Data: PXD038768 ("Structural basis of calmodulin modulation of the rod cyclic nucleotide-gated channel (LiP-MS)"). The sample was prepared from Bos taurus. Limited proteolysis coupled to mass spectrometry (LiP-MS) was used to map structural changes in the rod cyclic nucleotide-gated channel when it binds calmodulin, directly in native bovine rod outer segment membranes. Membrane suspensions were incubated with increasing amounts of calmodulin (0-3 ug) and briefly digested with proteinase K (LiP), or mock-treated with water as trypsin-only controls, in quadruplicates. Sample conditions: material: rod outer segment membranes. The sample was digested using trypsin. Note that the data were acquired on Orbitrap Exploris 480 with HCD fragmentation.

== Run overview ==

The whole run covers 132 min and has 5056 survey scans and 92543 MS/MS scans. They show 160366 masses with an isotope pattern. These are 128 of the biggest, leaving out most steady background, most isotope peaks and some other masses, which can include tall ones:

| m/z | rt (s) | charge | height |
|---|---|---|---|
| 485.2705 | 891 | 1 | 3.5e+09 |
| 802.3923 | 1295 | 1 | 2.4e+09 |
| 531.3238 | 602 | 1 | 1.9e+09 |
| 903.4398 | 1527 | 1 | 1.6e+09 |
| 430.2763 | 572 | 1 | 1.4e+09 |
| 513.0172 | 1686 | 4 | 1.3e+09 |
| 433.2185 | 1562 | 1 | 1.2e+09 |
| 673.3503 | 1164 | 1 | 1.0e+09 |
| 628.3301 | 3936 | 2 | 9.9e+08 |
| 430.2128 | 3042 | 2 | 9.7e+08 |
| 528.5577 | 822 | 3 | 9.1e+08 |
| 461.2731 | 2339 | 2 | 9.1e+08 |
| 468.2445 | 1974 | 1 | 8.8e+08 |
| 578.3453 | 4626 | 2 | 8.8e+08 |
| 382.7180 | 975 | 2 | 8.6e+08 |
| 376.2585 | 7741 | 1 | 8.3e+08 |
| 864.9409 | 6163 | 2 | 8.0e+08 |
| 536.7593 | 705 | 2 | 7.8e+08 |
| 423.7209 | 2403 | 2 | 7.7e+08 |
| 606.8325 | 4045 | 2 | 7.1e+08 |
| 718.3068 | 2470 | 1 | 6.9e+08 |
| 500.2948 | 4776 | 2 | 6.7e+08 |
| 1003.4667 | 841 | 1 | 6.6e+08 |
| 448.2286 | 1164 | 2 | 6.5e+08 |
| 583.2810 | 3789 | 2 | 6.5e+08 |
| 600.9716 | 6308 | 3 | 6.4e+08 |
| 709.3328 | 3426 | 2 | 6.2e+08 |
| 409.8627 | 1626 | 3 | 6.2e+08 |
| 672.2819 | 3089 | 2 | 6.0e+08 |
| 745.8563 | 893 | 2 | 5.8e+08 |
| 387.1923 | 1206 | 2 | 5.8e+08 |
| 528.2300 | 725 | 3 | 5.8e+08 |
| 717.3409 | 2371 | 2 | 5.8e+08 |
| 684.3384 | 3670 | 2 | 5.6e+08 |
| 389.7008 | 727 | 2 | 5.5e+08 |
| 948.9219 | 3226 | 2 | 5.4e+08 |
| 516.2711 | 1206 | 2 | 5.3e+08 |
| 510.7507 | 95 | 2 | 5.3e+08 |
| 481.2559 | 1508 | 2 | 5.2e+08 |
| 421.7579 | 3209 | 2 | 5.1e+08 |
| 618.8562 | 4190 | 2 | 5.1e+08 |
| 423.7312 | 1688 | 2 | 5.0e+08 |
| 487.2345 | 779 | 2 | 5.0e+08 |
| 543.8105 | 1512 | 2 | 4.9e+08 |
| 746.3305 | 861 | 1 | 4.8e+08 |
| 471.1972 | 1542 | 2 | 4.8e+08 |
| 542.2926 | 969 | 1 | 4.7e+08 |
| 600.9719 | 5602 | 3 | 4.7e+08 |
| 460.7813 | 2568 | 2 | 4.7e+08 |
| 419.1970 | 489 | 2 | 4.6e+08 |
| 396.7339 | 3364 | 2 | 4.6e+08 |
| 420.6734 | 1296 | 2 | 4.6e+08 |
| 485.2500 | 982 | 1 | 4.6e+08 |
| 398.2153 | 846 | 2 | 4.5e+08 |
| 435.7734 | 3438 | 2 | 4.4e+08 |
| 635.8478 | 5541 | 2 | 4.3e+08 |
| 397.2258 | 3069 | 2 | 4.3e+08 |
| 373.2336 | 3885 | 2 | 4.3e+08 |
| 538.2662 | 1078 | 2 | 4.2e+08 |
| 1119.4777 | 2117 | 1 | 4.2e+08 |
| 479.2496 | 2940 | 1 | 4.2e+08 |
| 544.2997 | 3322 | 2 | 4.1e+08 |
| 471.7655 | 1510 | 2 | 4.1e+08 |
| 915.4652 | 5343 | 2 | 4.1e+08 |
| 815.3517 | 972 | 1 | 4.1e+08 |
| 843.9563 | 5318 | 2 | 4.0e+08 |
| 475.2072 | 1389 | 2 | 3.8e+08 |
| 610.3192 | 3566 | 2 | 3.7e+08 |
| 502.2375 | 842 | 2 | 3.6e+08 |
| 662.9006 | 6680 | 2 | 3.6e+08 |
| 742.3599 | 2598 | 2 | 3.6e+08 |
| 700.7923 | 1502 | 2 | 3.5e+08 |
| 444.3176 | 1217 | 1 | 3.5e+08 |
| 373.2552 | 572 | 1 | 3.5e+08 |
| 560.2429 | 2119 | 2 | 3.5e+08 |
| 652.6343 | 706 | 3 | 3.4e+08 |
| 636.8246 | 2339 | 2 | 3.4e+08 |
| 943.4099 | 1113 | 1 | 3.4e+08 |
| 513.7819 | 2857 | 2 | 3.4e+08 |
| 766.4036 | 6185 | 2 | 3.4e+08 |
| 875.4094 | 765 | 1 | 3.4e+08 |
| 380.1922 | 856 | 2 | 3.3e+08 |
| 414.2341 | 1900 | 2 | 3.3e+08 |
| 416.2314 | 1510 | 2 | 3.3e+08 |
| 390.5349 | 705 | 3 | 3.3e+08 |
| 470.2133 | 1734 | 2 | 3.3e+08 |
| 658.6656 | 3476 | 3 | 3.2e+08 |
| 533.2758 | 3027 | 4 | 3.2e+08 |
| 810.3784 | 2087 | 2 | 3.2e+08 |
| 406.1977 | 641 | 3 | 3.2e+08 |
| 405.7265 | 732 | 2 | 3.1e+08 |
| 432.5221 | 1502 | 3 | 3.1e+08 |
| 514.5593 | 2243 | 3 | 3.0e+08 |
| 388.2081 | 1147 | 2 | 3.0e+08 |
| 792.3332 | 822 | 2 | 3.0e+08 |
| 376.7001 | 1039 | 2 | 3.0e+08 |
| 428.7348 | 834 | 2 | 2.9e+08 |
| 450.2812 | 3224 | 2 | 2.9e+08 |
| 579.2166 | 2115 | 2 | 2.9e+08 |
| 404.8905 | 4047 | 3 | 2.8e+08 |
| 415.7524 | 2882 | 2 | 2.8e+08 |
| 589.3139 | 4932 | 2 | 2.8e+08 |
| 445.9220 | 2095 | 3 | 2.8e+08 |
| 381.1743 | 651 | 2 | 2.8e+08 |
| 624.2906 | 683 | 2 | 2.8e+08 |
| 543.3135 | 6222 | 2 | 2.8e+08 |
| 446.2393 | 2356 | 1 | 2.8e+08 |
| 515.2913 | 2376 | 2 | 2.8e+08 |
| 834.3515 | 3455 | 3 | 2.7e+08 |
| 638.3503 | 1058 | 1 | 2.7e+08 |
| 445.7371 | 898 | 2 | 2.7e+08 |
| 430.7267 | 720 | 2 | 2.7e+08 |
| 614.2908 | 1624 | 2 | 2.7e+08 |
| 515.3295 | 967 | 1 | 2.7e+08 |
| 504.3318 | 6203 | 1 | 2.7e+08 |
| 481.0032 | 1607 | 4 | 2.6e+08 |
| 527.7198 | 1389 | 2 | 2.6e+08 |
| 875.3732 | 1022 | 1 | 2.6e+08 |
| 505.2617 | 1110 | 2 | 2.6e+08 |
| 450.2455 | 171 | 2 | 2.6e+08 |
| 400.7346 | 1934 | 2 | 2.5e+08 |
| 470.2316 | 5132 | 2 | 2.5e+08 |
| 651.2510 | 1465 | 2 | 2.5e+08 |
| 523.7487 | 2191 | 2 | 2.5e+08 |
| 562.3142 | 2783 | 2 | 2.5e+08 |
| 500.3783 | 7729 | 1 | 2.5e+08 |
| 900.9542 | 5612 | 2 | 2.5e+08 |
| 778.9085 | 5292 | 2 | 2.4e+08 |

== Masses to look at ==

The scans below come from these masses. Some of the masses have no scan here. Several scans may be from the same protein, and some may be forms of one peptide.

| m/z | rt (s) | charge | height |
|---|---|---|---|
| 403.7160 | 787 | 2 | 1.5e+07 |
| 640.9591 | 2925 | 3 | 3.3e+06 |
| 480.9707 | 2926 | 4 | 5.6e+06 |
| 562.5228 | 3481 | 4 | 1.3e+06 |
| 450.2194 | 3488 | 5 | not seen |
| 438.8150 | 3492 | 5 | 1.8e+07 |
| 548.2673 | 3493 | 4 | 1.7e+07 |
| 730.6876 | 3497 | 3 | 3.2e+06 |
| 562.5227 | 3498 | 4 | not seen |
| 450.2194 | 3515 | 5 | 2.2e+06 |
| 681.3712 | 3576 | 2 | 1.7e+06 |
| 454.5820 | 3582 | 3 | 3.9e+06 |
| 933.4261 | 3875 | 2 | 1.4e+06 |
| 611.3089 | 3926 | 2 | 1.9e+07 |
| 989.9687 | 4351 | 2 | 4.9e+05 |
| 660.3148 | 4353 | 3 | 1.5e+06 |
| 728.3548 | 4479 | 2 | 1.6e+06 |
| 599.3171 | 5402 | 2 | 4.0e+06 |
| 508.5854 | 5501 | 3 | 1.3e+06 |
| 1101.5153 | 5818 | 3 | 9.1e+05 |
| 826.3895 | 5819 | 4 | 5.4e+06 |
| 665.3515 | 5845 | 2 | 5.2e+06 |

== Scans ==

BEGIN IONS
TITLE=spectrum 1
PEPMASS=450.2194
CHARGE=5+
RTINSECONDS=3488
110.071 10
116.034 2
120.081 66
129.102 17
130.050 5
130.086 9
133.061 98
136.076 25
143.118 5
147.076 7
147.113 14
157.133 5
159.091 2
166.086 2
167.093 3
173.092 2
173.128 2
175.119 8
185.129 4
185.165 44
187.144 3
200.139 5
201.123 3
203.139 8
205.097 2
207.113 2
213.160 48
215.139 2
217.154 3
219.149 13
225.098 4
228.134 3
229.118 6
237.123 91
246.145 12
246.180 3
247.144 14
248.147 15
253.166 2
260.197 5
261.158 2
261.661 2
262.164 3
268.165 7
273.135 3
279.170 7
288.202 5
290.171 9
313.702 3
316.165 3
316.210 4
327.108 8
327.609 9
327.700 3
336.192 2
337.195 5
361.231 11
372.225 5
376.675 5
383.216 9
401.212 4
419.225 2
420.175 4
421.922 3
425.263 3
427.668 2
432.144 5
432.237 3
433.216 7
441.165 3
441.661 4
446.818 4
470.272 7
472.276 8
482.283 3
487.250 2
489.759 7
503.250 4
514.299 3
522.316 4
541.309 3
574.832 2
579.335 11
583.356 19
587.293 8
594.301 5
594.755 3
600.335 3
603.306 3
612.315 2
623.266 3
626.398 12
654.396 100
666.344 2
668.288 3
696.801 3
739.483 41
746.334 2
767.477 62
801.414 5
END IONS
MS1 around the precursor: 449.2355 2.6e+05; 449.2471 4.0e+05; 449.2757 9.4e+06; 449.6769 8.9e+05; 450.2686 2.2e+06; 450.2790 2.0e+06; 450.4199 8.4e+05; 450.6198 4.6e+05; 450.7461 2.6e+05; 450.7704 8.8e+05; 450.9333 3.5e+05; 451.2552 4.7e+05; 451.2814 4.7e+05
Best candidate: SHH(+57.02)GEEERPEFVAYPHLR (confidence 15%); or SHHGEEERPEFVAYPH(+57.02)LR (confidence 15%)
The site of the modification is ambiguous.
Peak identities under the best match: 120.081 [Imm-F], 136.076 [Imm-Y], 110.071 [Imm-H], 175.119 [y1], 288.202 [y2], 225.098 [b2], 522.316 [y4], 446.818 [prec-NH3^5], 696.801 [b11^2], 425.263 [y3], 623.266 [b10^2], 261.661 [y4^2], 746.334 [b12^2]

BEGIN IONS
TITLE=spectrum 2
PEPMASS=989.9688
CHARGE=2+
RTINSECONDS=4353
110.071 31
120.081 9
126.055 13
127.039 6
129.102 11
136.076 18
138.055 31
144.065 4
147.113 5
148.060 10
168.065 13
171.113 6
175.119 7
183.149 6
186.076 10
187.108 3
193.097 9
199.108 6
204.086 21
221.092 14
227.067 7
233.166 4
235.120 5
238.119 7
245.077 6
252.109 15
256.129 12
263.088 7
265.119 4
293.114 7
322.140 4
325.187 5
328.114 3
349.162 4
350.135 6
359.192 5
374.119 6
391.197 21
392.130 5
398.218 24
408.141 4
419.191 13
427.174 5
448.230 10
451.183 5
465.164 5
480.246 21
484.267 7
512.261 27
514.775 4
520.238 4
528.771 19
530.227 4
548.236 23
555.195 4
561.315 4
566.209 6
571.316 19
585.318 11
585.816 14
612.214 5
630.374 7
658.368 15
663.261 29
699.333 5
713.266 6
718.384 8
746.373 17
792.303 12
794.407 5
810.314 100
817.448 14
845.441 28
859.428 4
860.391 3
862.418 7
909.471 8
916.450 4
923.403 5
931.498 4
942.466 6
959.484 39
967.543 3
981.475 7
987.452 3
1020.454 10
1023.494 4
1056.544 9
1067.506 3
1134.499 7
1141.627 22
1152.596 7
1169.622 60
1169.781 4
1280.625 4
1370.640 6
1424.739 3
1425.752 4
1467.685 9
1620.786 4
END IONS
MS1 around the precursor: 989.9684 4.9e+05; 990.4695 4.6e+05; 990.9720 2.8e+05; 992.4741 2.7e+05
Best candidate: LFHNPHVNPLPTGYEDE (confidence 99%)
Peak identities: 810.314 [y7], 1169.622 [b10], 959.484 [b8], 110.071 [Imm-H], 663.261 [internal PTGYED], 845.441 [b7], 512.261 [b4], 398.218 [b3], 548.236 [internal PTGYE], 1141.627 [a10], 480.246 [b8^2], 528.771 [b9^2], 136.076 [Imm-Y], 746.373 [b6], 658.368 [internal PHVNPL], 252.109 [internal HN], 817.448 [a7], 585.816 [b10^2+i], 221.092 [internal GY], 419.191 [internal PTGY], 256.129 [internal PTG], 792.303 [y7-H2O], 585.318 [b10^2], 148.060 [y1], 1020.454 [y9], 448.230 [internal NPHV], 1467.685 [y13], 1056.544 [b9], 120.081 [Imm-F], 193.097 [internal GY-CO], 263.088 [y2], 1134.499 [y10], 1152.596 [b10-NH3], 238.119 [internal PTG-H2O], 293.114 [internal YE], 484.267 [a4], 1370.640 [y12], 245.077 [y2-H2O], 199.108 [internal PT], 171.113 [internal PT-CO], 374.119 [y3-H2O], 942.466 [b8-NH3], 350.135 [internal GYE], 713.266 [y6], 392.130 [y3], 235.120 [internal PH], 923.403 [y8], 465.164 [internal GYED], 612.214 [y5], 451.183 [internal TGYE], 325.187 [internal NPL], 794.407 [b14^2], 408.141 [internal YED], 322.140 [internal TGY], 233.166 [a2], 265.119 [internal YE-CO], 1425.752 [b13+i], 349.162 [internal HNP], 916.450 [b16^2], 555.195 [y4], 1424.739 [b13]

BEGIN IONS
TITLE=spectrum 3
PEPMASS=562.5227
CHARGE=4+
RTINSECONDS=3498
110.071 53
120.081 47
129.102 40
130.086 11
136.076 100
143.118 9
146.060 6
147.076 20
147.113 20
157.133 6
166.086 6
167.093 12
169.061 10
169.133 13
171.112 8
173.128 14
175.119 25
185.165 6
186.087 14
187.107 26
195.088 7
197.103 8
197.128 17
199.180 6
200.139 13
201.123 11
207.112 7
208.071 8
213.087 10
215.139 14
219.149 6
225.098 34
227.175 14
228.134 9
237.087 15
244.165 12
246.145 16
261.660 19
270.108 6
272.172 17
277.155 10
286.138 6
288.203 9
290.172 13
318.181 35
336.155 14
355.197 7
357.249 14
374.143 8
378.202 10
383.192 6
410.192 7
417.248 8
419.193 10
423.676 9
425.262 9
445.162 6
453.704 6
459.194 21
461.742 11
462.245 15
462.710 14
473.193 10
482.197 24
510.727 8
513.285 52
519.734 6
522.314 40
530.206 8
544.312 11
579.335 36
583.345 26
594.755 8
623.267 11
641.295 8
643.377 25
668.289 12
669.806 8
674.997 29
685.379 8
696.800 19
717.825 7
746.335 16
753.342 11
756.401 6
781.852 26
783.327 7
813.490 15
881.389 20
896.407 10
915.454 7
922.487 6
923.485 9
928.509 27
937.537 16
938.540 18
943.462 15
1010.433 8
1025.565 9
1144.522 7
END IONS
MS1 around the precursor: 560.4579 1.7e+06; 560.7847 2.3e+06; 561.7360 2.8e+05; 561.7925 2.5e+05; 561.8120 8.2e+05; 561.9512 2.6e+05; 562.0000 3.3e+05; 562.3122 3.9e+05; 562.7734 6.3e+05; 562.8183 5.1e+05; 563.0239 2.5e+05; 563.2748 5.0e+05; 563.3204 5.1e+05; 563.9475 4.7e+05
Best candidate: SHHGEEE(+57.02)RPEFVAYPHLR (confidence 15%); or SHHGEEERPE(+57.02)FVAYPHLR (confidence 15%); or SHHGEE(+57.02)ERPEFVAYPHLR (confidence 15%); or SHH(+57.02)GEEERPEFVAYPHLR (confidence 10%)
The site of the modification is ambiguous.
Peak identities under the best match: 136.076 [Imm-Y], 110.071 [Imm-H], 120.081 [Imm-F], 522.314 [y4], 318.181 [internal FVA], 225.098 [b2], 674.997 [y16^3], 781.852 [b13^2], 175.119 [y1], 261.660 [y4^2], 696.800 [b11^2], 746.335 [b12^2], 943.462 [y15^2], 623.267 [b10^2], 288.203 [y2], 425.262 [y3], 197.103 [a2], 530.206 [b5-H2O], 685.379 [y5]

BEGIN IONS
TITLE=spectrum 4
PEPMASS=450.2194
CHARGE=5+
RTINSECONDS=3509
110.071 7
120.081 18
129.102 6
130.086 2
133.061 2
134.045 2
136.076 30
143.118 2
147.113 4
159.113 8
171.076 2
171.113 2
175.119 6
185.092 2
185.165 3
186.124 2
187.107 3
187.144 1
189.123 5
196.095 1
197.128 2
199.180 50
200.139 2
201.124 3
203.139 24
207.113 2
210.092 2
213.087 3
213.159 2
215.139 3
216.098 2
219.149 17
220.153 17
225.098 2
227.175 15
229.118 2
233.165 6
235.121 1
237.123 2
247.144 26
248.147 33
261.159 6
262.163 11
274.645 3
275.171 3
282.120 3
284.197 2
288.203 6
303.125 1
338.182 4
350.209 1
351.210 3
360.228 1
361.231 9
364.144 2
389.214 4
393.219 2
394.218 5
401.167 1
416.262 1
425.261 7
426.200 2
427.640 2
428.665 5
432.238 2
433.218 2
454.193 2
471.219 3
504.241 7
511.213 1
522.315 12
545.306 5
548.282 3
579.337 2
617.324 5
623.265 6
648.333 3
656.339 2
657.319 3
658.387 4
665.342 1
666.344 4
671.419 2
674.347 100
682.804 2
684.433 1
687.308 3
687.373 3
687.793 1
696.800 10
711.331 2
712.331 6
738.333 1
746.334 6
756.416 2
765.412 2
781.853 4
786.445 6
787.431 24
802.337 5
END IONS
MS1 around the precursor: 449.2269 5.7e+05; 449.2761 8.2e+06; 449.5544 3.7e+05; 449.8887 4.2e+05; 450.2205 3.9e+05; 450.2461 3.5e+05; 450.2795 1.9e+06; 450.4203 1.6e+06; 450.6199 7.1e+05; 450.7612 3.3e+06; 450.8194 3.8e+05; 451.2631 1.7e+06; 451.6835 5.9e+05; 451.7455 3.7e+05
Best candidate: SH(+57.02)HGEEERPEFVAYPHLR (confidence 35%); or SHH(+57.02)GEEERPEFVAYPHLR (confidence 30%)
The site of the modification is ambiguous.
Peak identities under the best match: 136.076 [Imm-Y], 120.081 [Imm-F], 522.315 [y4], 696.800 [b11^2], 425.261 [y3], 110.071 [Imm-H], 623.265 [b10^2], 175.119 [y1], 288.203 [y2], 746.334 [b12^2], 781.853 [b13^2], 548.282 [y13^3], 282.120 [b2], 210.092 [b3^2], 756.416 [y6], 401.167 [b3-H2O], 303.125 [b5^2], 687.793 [b11-H2O^2]

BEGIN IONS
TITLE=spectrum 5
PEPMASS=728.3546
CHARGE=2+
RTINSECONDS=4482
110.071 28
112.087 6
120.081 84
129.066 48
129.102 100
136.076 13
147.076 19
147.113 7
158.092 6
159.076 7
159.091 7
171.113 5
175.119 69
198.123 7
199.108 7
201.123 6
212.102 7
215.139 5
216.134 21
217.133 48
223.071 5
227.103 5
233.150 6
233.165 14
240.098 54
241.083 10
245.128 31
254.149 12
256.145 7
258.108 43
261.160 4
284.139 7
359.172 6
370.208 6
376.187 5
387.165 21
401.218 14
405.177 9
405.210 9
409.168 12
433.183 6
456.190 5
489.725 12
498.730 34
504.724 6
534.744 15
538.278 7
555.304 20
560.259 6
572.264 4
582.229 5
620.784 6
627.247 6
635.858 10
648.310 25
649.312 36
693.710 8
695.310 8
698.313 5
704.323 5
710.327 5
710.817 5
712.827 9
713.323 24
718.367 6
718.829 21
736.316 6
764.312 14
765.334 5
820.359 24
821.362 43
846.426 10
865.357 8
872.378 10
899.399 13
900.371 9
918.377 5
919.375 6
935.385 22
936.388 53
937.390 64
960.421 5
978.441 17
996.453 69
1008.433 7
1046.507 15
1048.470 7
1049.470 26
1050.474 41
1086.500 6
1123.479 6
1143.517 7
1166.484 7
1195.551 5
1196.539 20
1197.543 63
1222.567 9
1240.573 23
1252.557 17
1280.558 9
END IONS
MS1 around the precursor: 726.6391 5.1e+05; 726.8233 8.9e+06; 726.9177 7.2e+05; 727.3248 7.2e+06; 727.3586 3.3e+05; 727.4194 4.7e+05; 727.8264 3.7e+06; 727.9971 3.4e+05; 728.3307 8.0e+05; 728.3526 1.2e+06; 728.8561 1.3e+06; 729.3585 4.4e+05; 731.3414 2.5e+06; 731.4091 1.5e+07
Best candidate: SKPFPWGDGNHTL (confidence 98%)
Peak identities: 120.081 [Imm-F], 996.453 [y9], 498.730 [y9^2], 110.071 [Imm-H], 713.323 [y7], 1240.573 [y11], 216.134 [b2], 978.441 [y9-H2O], 534.744 [b10-H2O^2], 899.399 [y8], 489.725 [y9-H2O^2], 1222.567 [y11-H2O], 695.310 [y7-H2O], 1143.517 [y10], 159.091 [Imm-W], 199.108 [b2-NH3], 198.123 [b2-H2O], 1086.500 [b10], 233.150 [y2], 627.247 [internal PWGDGN], 370.208 [y3], 456.190 [internal PWGD], 215.139 [y2-H2O], 572.264 [y10^2]

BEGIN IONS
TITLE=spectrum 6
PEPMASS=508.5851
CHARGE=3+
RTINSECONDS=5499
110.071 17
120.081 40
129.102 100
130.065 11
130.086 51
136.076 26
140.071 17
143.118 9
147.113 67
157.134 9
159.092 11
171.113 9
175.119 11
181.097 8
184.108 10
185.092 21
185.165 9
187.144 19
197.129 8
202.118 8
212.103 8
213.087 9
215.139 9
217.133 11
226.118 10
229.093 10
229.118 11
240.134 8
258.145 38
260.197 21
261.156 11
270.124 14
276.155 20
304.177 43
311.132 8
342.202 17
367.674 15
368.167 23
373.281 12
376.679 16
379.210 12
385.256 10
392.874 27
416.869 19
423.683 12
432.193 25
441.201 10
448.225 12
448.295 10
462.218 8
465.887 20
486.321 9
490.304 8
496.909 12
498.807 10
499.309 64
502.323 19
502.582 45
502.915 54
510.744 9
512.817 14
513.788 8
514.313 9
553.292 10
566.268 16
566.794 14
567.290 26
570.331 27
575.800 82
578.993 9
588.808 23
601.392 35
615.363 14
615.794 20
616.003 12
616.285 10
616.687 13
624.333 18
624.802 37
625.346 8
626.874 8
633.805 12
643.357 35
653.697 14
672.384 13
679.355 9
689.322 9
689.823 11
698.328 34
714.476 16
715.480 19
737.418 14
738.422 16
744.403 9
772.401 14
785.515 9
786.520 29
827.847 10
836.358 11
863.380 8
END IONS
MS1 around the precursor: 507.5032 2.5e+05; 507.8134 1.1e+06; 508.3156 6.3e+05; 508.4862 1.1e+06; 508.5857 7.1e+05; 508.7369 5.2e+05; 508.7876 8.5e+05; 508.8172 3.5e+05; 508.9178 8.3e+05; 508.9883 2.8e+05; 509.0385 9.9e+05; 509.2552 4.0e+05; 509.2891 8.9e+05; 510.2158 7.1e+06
Best candidate: unidentified

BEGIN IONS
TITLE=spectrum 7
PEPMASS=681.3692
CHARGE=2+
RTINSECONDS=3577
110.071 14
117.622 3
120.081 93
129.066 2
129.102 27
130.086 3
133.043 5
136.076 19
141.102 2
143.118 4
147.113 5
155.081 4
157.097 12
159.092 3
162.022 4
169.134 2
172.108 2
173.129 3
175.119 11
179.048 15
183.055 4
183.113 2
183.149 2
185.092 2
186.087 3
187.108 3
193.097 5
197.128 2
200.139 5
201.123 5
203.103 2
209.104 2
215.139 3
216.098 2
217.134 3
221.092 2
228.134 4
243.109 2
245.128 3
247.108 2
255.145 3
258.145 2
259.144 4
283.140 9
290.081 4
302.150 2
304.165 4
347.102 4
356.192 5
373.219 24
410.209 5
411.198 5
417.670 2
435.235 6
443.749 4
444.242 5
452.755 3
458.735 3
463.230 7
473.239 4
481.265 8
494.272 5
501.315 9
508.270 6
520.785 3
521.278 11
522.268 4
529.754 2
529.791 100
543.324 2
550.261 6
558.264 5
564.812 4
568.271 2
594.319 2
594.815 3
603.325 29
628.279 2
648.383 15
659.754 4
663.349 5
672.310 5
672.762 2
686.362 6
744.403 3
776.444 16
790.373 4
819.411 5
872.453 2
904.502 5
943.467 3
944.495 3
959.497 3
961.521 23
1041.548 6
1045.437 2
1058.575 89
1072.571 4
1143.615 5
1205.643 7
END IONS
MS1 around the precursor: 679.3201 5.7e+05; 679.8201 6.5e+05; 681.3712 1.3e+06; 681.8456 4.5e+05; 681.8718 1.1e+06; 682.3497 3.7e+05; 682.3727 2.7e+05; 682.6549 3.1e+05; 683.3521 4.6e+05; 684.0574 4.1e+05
Best candidate: GVFPGQQFKPTR (confidence 99%)
Peak identities: 529.791 [y9^2], 120.081 [Imm-F], 1058.575 [y9], 603.325 [y10^2], 129.102 [a2], 373.219 [y3], 961.521 [y8], 776.444 [y6], 648.383 [y5], 157.097 [b2], 521.278 [y9-NH3^2], 175.119 [y1], 501.315 [y4], 283.140 [internal PGQ], 481.265 [y8^2], 1205.643 [y10], 686.362 [internal PGQQFK], 1041.548 [y9-NH3], 558.264 [internal PGQQF], 904.502 [y7], 411.198 [internal PGQQ], 444.242 [y7-NH3^2], 356.192 [y3-NH3], 304.165 [b3], 259.144 [y2-NH3], 443.749 [y7-H2O^2], 155.081 [internal PG], 452.755 [y7^2], 944.495 [y8-NH3], 594.815 [y10-NH3^2], 186.087 [internal GQ], 520.785 [y9-H2O^2], 217.134 [internal FP-CO], 245.128 [internal FP], 594.319 [b11^2], 302.150 [internal FPG]

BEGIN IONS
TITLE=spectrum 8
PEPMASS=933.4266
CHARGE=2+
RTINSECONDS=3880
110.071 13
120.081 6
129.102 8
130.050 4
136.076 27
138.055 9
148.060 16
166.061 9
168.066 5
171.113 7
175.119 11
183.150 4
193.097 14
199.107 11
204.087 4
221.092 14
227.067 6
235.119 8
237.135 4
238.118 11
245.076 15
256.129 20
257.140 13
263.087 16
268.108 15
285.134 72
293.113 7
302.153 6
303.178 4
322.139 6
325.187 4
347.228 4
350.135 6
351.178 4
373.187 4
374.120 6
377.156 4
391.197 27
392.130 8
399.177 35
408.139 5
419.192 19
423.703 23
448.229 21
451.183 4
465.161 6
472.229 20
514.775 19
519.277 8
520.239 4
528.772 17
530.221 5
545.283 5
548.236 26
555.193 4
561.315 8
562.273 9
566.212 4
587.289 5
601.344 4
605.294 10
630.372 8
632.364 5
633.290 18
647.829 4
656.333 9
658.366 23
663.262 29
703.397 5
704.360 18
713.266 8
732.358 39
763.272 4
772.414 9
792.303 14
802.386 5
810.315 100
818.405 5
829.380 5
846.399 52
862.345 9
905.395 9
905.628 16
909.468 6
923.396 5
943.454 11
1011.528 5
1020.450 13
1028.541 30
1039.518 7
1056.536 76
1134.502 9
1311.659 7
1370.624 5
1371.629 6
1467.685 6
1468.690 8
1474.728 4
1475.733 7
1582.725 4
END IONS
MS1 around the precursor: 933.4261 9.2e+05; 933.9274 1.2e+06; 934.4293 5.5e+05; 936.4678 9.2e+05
Compared with scan 2, this peptide measures about 113.08 Da lighter. The peaks in common include scan 2's y4, y6, y7, y8, y9, y10, y12 and y13. Moved by the same mass: scan 2's b3 to 285.134 (b2 here), b4 to 399.177 (b3 here), b6 to 633.290 (b5 here), b7 to 732.358 (b6 here), b8 to 846.399 (b7 here).
Best candidate: FHNPHVNPLPTGYEDE (confidence 99%)
Peak identities: 810.315 [y7], 1056.536 [b9], 285.134 [b2], 846.399 [b7], 732.358 [b6], 399.177 [b3], 1028.541 [a9], 663.262 [internal PTGYED], 136.076 [Imm-Y], 548.236 [internal PTGYE], 658.366 [internal PHVNPL], 448.229 [internal NPHV], 472.229 [b8^2], 256.129 [internal PTG], 419.192 [internal PTGY], 704.360 [a6], 633.290 [b5], 528.772 [b9^2], 263.087 [y2], 148.060 [y1], 245.076 [y2-H2O], 221.092 [internal GY], 792.303 [y7-H2O], 193.097 [internal GY-CO], 1020.450 [y9], 257.140 [a2], 110.071 [Imm-H], 943.454 [b8], 199.107 [internal PT], 238.118 [internal PTG-H2O], 605.294 [a5], 905.395 [y8-H2O], 656.333 [b12^2], 1134.502 [y10], 392.130 [y3], 1468.690 [y13+i], 235.119 [internal PH], 713.266 [y6], 1311.659 [b12], 171.113 [internal PT-CO], 1039.518 [b9-NH3], 1475.733 [b13+i], 293.113 [internal YE], 374.120 [y3-H2O], 120.081 [Imm-F], 465.161 [internal GYED], 350.135 [internal GYE], 1467.685 [y13], 1371.629 [y12+i], 322.139 [internal TGY], 545.283 [internal PHVNP], 802.386 [b14^2], 408.139 [internal YED], 1370.624 [y12], 829.380 [b7-NH3], 923.396 [y8], 818.405 [a7], 555.193 [y4], 1474.728 [b13], 451.183 [internal TGYE], 237.135 [internal HV], 325.187 [internal NPL], 351.178 [internal HVN], 130.050 [y1-H2O]

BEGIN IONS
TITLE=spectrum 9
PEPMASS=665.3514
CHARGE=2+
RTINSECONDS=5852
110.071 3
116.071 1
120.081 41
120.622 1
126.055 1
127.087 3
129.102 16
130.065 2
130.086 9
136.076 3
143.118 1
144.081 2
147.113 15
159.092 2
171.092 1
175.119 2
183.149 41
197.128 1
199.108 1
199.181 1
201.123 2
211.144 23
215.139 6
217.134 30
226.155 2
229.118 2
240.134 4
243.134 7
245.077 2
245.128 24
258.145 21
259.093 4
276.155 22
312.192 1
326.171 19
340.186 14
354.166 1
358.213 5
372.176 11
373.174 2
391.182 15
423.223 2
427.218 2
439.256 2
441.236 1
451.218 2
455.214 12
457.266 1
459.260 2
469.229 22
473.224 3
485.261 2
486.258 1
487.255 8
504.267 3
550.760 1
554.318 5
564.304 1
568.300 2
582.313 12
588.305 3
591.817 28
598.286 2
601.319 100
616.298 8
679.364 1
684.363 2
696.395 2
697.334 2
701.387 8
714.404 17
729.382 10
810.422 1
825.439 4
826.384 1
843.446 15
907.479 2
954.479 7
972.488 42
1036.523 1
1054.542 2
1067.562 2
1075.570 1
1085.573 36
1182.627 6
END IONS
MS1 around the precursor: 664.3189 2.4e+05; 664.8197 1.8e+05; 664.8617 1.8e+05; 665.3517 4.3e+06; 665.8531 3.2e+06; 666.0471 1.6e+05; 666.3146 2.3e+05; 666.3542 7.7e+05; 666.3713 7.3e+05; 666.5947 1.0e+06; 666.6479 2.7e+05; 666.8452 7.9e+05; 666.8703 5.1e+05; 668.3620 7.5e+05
Best candidate: FPLEEIPLDEK (confidence 99%)
Peak identities: 601.319 [y5], 972.488 [y8], 183.149 [internal PL-CO], 120.081 [Imm-F], 1085.573 [y9], 217.134 [a2], 591.817 [y10^2], 245.128 [b2], 211.144 [internal PL], 276.155 [y2], 469.229 [internal PLEE], 258.145 [y2-H2O], 326.171 [internal PLD], 714.404 [y6], 129.102 [y1-H2O], 843.446 [y7], 391.182 [y3], 147.113 [y1], 340.186 [internal PLE], 582.313 [internal PLEEI], 455.214 [internal PLDE], 372.176 [internal LEE], 729.382 [b6], 130.086 [y1-NH3], 616.298 [b5], 701.387 [a6], 487.255 [b4], 243.134 [internal LE], 954.479 [y8-H2O], 1182.627 [y10], 215.139 [internal LE-CO], 358.213 [b3], 259.093 [internal EE], 825.439 [y7-H2O], 504.267 [y4], 588.305 [a5], 201.123 [internal LD-CO], 373.174 [y3-H2O], 1054.542 [b9], 485.261 [internal LEEI], 459.260 [a4], 439.256 [internal IPLD], 229.118 [internal LD], 696.395 [y6-H2O], 245.077 [internal DE], 1067.562 [y9-H2O], 598.286 [b5-H2O], 354.166 [internal LEE-H2O], 679.364 [internal PLEEIP], 486.258 [y4-H2O]

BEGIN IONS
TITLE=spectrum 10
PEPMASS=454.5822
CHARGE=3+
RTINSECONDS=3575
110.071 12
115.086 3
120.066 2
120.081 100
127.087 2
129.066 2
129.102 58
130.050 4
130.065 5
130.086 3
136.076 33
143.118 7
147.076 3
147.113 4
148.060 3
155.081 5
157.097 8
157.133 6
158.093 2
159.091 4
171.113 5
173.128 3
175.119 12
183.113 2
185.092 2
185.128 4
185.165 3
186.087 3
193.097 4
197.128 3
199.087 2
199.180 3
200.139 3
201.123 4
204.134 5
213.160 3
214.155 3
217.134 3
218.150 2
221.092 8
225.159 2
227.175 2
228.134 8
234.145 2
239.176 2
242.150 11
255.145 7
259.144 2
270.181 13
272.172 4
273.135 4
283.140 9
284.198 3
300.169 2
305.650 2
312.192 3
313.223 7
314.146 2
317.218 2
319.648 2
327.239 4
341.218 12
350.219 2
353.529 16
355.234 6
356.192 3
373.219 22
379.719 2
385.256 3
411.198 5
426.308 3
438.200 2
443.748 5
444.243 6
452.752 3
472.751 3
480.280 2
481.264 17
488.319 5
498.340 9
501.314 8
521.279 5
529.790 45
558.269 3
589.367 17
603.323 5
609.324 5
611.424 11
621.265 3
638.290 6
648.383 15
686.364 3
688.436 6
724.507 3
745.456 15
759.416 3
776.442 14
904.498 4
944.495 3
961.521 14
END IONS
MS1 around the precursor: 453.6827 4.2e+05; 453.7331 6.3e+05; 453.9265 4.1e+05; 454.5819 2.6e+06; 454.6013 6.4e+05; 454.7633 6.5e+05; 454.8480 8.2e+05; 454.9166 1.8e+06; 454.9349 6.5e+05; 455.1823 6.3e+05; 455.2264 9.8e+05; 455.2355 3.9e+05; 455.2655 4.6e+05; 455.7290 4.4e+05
The same neutral mass as scan 7, at another charge and at about the same time. Shared peaks include scan 7's y5, y6, y7, y7^2, y8, y8^2, y9^2 and y10^2.
Best candidate: GVFPGQQFKPTR (confidence 98%)
Peak identities: 120.081 [Imm-F], 129.102 [a2], 529.790 [y9^2], 373.219 [y3], 481.264 [y8^2], 353.529 [y9^3], 648.383 [y5], 961.521 [y8], 776.442 [y6], 175.119 [y1], 283.140 [internal PGQ], 157.097 [b2], 501.314 [y4], 444.243 [y7-NH3^2], 521.279 [y9-NH3^2], 443.748 [y7-H2O^2], 603.323 [y10^2], 155.081 [internal PG], 411.198 [internal PGQQ], 904.498 [y7], 472.751 [y8-NH3^2], 186.087 [internal GQ], 944.495 [y8-NH3], 759.416 [y6-NH3], 558.269 [internal PGQQF], 452.752 [y7^2], 356.192 [y3-NH3], 686.364 [internal PGQQFK], 127.087 [internal PG-CO], 158.093 [y1-NH3], 314.146 [internal GQQ], 379.719 [y6-H2O^2]

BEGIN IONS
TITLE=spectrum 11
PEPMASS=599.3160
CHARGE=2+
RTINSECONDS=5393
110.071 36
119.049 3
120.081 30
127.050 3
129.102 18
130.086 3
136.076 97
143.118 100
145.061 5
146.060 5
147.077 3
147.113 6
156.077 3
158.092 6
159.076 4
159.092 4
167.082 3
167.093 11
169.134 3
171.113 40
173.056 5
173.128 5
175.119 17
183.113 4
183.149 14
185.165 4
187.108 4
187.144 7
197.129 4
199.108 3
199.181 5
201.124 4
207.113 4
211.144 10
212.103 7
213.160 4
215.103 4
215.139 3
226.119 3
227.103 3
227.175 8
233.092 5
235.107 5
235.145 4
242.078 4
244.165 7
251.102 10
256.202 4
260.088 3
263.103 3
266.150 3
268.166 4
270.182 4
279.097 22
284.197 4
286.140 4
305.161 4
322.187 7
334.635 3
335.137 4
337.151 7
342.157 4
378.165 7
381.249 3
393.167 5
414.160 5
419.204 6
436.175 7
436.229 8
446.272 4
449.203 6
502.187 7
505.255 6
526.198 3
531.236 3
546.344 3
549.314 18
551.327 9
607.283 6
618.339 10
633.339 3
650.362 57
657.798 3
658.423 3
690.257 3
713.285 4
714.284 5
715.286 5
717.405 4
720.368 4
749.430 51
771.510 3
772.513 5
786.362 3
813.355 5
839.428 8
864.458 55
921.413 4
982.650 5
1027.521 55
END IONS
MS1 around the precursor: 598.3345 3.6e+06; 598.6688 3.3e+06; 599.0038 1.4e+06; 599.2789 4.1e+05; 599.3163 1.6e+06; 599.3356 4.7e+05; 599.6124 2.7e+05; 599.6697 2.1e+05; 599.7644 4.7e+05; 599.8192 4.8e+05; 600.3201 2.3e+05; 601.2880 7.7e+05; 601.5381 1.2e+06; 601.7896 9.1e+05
Best candidate: AVYDVTLNFR (confidence 99%)
Peak identities: 143.118 [a2], 136.076 [Imm-Y], 650.362 [y5], 1027.521 [y8], 864.458 [y7], 749.430 [y6], 171.113 [b2], 120.081 [Imm-F], 279.097 [internal YD], 549.314 [y4], 175.119 [y1], 251.102 [internal YD-CO], 436.229 [y3], 378.165 [internal VYD], 322.187 [y2], 187.144 [internal TL-CO], 505.255 [y8-H2O^2], 449.203 [b4], 419.204 [y3-NH3], 158.092 [y1-NH3], 173.128 [internal VT-CO], 183.113 [internal VT-H2O], 201.124 [internal VT], 197.129 [internal TL-H2O], 305.161 [y2-NH3], 187.108 [internal DV-CO], 215.103 [internal DV], 215.139 [internal TL], 633.339 [y5-NH3]

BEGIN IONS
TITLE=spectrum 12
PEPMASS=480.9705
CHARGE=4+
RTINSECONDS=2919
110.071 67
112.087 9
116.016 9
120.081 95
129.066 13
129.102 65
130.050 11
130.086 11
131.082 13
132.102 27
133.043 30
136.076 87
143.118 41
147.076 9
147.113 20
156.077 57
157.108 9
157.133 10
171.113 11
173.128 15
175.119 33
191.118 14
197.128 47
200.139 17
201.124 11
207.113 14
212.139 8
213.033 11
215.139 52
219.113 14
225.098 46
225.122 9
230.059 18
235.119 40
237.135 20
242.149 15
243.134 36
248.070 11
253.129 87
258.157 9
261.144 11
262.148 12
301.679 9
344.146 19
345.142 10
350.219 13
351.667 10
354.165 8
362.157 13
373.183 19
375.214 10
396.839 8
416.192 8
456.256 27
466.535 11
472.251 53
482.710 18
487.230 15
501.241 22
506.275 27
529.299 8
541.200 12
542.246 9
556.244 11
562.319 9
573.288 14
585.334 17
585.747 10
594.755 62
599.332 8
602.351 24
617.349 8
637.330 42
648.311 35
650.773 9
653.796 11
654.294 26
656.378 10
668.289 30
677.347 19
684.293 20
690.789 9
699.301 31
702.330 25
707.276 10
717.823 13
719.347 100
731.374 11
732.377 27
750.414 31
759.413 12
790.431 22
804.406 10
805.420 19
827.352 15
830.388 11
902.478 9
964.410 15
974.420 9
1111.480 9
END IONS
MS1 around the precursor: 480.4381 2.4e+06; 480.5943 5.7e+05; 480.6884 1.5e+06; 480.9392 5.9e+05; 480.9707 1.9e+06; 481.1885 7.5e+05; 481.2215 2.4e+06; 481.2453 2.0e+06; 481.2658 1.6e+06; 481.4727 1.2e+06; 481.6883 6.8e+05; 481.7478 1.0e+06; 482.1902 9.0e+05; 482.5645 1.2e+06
Best candidate: SHHGEEERPEFVAYPH (confidence 99%)
Peak identities: 120.081 [Imm-F], 253.129 [y2], 136.076 [Imm-Y], 110.071 [Imm-H], 594.755 [b10^2], 156.077 [y1], 225.098 [b2], 235.119 [y2-H2O], 668.289 [b11^2], 344.146 [b3-H2O], 487.230 [y4], 717.823 [b12^2], 362.157 [b3], 585.747 [b10-H2O^2], 112.087 [Imm-R-NH3], 396.839 [b10^3], 416.192 [y3]

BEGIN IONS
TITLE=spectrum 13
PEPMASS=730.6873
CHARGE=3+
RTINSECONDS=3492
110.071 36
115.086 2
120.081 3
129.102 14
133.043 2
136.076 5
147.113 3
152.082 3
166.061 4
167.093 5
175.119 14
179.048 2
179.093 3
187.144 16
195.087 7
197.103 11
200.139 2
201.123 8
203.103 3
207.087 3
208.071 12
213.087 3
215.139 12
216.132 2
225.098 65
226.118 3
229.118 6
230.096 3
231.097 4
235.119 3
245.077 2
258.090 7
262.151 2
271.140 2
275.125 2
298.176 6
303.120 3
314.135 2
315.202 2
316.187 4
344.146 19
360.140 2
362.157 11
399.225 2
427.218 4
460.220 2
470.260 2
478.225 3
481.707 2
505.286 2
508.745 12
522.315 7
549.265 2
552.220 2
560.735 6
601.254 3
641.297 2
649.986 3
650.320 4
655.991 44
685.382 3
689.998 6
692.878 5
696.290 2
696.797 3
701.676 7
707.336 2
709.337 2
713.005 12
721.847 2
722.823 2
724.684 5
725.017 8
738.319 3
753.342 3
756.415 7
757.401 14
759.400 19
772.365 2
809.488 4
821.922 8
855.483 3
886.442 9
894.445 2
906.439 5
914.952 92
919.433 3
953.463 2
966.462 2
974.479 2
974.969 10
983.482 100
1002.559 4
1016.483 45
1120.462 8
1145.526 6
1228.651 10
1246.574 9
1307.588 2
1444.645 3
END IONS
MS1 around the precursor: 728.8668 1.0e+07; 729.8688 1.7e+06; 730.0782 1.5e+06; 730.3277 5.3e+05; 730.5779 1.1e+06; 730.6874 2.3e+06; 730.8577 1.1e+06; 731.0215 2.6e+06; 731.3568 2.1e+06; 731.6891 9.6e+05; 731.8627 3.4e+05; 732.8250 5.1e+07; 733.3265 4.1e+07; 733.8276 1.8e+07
Relative to scan 12, the neutral mass is about 269.19 Da heavier. Shared peaks include scan 12's b2 and b3. Moved by the same mass: scan 12's y2 to 522.315 (y4 here), y3 to 685.382 (y5 here), y4 to 756.415 (y6 here).
Best candidate: SHHGEEERPEFVAYPHLR (confidence 99%)
Peak identities: 983.482 [y16^2], 914.952 [y15^2], 225.098 [b2], 655.991 [y16^3], 110.071 [Imm-H], 344.146 [b3-H2O], 175.119 [y1], 757.401 [y12^2], 197.103 [a2], 362.157 [b3], 1228.651 [y10], 974.969 [y16-NH3^2], 886.442 [y14^2], 725.017 [prec-NH3^3], 821.922 [y13^2], 195.087 [internal HG], 701.676 [y17^3], 756.415 [y6], 522.315 [y4], 724.684 [prec-H2O^3], 167.093 [internal HG-CO], 136.076 [Imm-Y], 906.439 [y15-NH3^2], 692.878 [y11^2], 1002.559 [y8], 120.081 [Imm-F], 753.342 [b13^2], 685.382 [y5], 855.483 [y7], 207.087 [b2-H2O], 235.119 [internal PH], 505.286 [y4-NH3], 974.479 [y16-H2O^2], 275.125 [internal HH], 481.707 [b8^2], 707.336 [internal PEFVAY]

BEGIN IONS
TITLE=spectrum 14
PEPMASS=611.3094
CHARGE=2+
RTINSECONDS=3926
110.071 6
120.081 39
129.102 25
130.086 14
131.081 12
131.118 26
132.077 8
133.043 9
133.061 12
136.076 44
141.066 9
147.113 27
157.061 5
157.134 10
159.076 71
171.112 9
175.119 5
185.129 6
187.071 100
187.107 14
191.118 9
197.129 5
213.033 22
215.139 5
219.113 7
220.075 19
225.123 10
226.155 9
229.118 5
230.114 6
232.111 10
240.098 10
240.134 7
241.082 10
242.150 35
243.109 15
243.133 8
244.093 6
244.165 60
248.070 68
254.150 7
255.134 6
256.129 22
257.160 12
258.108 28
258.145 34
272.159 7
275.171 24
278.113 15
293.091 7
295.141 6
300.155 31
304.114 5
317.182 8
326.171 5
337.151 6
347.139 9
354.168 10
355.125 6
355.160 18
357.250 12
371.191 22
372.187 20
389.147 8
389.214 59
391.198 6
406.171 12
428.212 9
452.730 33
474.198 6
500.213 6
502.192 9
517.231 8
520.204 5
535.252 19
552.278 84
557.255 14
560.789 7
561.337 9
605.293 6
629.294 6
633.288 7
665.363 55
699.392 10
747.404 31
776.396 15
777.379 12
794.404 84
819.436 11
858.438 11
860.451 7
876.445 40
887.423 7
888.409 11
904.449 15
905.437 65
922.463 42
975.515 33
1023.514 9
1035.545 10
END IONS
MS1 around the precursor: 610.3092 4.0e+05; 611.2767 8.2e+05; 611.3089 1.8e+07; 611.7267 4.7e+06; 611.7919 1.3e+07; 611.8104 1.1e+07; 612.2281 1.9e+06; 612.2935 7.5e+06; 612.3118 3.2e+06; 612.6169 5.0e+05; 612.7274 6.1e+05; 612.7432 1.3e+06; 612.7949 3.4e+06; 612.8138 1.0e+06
Best candidate: DALQEIYNQK (confidence 99%)
Peak identities: 187.071 [b2], 794.404 [y6], 552.278 [y4], 159.076 [a2], 905.437 [y7-NH3], 389.214 [y3], 665.363 [y5], 136.076 [Imm-Y], 922.463 [y7], 242.150 [internal LQ], 258.145 [y2-NH3], 452.730 [y7-H2O^2], 300.155 [b3], 258.108 [internal QE], 147.113 [y1], 129.102 [y1-H2O], 275.171 [y2], 371.191 [internal LQE], 372.187 [y3-NH3], 535.252 [y4-NH3], 904.449 [y7-H2O], 776.396 [y6-H2O], 278.113 [internal YN], 243.109 [internal NQ], 557.255 [b5], 130.086 [y1-NH3], 257.160 [y2-H2O], 406.171 [internal YNQ], 777.379 [y6-NH3], 1035.545 [y8], 240.098 [internal QE-H2O], 225.123 [internal EI-H2O], 157.134 [internal AL-CO], 428.212 [b4], 243.133 [internal EI], 272.159 [a3], 230.114 [internal QE-CO], 391.198 [internal IYN], 185.129 [internal AL], 215.139 [internal EI-CO]
Looks chimeric with: SC(+57.02)VEGEGFLPK, 2+, precursor 611.79. Ions: 244.165 [y2], 248.070 [b2], 347.139 [b3], 357.250 [y3], 561.337 [y5], 747.404 [y7], 876.445 [y8], 975.515 [y9]

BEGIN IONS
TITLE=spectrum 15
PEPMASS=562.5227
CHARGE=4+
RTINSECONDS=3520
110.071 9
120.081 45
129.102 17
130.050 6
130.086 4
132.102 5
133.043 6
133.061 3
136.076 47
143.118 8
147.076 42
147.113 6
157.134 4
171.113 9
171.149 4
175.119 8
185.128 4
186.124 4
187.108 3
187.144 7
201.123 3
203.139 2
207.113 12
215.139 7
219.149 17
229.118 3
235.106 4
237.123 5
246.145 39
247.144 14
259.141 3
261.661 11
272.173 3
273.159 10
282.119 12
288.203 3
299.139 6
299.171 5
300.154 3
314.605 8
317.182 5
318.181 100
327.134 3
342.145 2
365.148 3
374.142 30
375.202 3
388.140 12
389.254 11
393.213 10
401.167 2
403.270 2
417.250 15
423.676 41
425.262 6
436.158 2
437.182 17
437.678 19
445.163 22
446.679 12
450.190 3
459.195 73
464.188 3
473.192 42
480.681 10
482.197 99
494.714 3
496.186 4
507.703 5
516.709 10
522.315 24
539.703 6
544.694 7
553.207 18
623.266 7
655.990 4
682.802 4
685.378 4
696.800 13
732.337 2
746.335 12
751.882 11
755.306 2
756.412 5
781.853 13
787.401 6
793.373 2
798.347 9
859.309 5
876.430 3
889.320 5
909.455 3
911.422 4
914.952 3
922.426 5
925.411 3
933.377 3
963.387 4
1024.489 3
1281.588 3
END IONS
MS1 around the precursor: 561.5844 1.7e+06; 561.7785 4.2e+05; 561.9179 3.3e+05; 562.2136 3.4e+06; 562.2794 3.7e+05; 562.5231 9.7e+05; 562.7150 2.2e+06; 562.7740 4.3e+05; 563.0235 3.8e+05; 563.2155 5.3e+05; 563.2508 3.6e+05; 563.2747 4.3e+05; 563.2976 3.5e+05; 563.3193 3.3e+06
Compared with scan 13, the neutral mass is about 57.02 Da heavier. Shared peaks include scan 13's y1, y4, y5, y6, y15^2 and y16^3. Shifted by that mass, divided by the ion's charge: scan 13's b2 to 282.119, b13^2 to 781.853.
Best candidate: SH(+57.02)HGEEERPEFVAYPHLR (confidence 70%)
Peak identities: 136.076 [Imm-Y], 120.081 [Imm-F], 522.315 [y4], 696.800 [b11^2], 781.853 [b13^2], 282.119 [b2], 746.335 [b12^2], 261.661 [y4^2], 110.071 [Imm-H], 175.119 [y1], 623.266 [b10^2], 425.262 [y3], 756.412 [y6], 685.378 [y5], 655.990 [y16^3], 288.203 [y2], 914.952 [y15^2], 401.167 [b3-H2O]

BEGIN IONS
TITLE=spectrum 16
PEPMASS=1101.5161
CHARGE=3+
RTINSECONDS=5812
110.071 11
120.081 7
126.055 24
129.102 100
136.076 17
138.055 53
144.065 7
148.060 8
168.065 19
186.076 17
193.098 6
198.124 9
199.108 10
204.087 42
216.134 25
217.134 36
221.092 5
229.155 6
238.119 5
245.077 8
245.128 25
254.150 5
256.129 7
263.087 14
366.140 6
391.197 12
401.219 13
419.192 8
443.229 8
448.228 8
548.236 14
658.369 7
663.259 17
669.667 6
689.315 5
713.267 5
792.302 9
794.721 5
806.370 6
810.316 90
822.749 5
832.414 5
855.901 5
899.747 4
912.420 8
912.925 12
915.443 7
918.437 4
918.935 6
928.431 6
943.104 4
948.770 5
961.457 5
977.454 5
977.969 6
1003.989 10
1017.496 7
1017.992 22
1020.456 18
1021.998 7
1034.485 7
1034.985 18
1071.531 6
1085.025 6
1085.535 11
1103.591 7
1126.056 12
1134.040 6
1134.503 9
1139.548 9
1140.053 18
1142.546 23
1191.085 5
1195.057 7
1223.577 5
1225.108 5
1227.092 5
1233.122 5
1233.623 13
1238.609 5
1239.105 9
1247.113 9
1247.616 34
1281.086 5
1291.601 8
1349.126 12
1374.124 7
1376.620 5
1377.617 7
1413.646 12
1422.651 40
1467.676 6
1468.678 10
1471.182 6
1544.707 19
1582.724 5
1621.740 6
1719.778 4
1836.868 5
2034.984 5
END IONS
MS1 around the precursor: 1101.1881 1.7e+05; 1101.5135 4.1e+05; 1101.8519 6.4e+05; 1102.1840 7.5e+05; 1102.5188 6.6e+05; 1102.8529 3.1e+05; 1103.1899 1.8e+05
Compared with scan 2, the neutral mass is about 1323.60 Da heavier. Recurring here: that scan's y1, y2, y6, y7, y9, y10 and y13. Moved by the same mass, divided by the ion's charge: scan 2's b10^2 to 1247.113 (b22^2 here).
Best candidate: SKPFPWGDGNHTLFHNPHVNPLPTGYEDE (confidence 90%)
Peak identities: 810.316 [y7], 216.134 [b2], 1020.456 [y9], 136.076 [Imm-Y], 663.259 [internal PTGYED], 548.236 [internal PTGYE], 263.087 [y2], 1413.646 [y25-NH3^2], 1085.535 [b19^2+i], 110.071 [Imm-H], 1468.678 [y13+i], 199.108 [b2-NH3], 792.302 [y7-H2O], 1239.105 [b22-NH3^2+i], 1134.503 [y10], 1247.113 [b22^2], 198.124 [b2-H2O], 148.060 [y1], 443.229 [b4-NH3], 448.228 [internal NPHV], 419.192 [internal PTGY], 245.077 [y2-H2O], 120.081 [Imm-F], 256.129 [internal PTG], 658.369 [internal PHVNPL], 915.443 [b8], 1467.676 [y13], 1085.025 [b19^2], 918.935 [b16^2+i], 1238.609 [b22-NH3^2], 238.119 [internal PTG-H2O], 713.267 [y6], 918.437 [b16^2]

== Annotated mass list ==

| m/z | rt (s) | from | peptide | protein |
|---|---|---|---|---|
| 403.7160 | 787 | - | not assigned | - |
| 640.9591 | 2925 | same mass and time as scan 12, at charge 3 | SHHGEEERPEFVAYPH | COX6A1 |
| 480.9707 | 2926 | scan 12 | SHHGEEERPEFVAYPH | COX6A1 |
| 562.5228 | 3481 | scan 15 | SH(+57.02)HGEEERPEFVAYPHLR (uncertain) | COX6A1, if the peptide is right |
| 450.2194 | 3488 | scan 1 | SHH(+57.02)GEEERPEFVAYPHLR (only a guess) | COX6A1, if the peptide is right |
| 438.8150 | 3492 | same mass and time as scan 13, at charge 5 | SHHGEEERPEFVAYPHLR | COX6A1 |
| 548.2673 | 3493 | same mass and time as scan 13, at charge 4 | SHHGEEERPEFVAYPHLR | COX6A1 |
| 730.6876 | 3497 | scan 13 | SHHGEEERPEFVAYPHLR | COX6A1 |
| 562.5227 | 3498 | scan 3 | SHHGEEE(+57.02)RPEFVAYPHLR (only a guess) | COX6A1, if the peptide is right |
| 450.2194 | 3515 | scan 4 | SH(+57.02)HGEEERPEFVAYPHLR (only a guess) | COX6A1, if the peptide is right |
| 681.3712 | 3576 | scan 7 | GVFPGQQFKPTR | AGPAT3 |
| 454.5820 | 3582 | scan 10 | GVFPGQQFKPTR | AGPAT3 |
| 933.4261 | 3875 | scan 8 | FHNPHVNPLPTGYEDE | COX6A1 |
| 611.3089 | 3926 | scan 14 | DALQEIYNQK | AGPAT3 |
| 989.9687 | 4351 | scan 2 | LFHNPHVNPLPTGYEDE | COX6A1 |
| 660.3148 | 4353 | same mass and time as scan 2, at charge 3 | LFHNPHVNPLPTGYEDE | COX6A1 |
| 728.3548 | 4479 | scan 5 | SKPFPWGDGNHTL | COX6A1 |
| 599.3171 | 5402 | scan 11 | AVYDVTLNFR | AGPAT3 |
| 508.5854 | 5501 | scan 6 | not assigned | - |
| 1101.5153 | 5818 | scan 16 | SKPFPWGDGNHTLFHNPHVNPLPTGYEDE | COX6A1 |
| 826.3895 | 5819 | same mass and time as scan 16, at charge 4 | SKPFPWGDGNHTLFHNPHVNPLPTGYEDE | COX6A1 |
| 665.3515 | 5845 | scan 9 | FPLEEIPLDEK | AGPAT3 |

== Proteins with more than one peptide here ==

- Scans 2, 5, 8, 12, 13 and 16: 6 peptides of Cytochrome c oxidase subunit 6A1, mitochondrial (COX6A1, P13182). These scans cover residues 61-78 and 81-109 of its 109 residues. Scans 1, 3, 4 and 15 may belong here too.
- Scans 7, 9, 10, 11 and 14: 4 peptides of 1-acylglycerol-3-phosphate O-acyltransferase 3 (AGPAT3, G5E5P6). These scans cover residues 224-233, 258-268 and 282-303 of its 376 residues.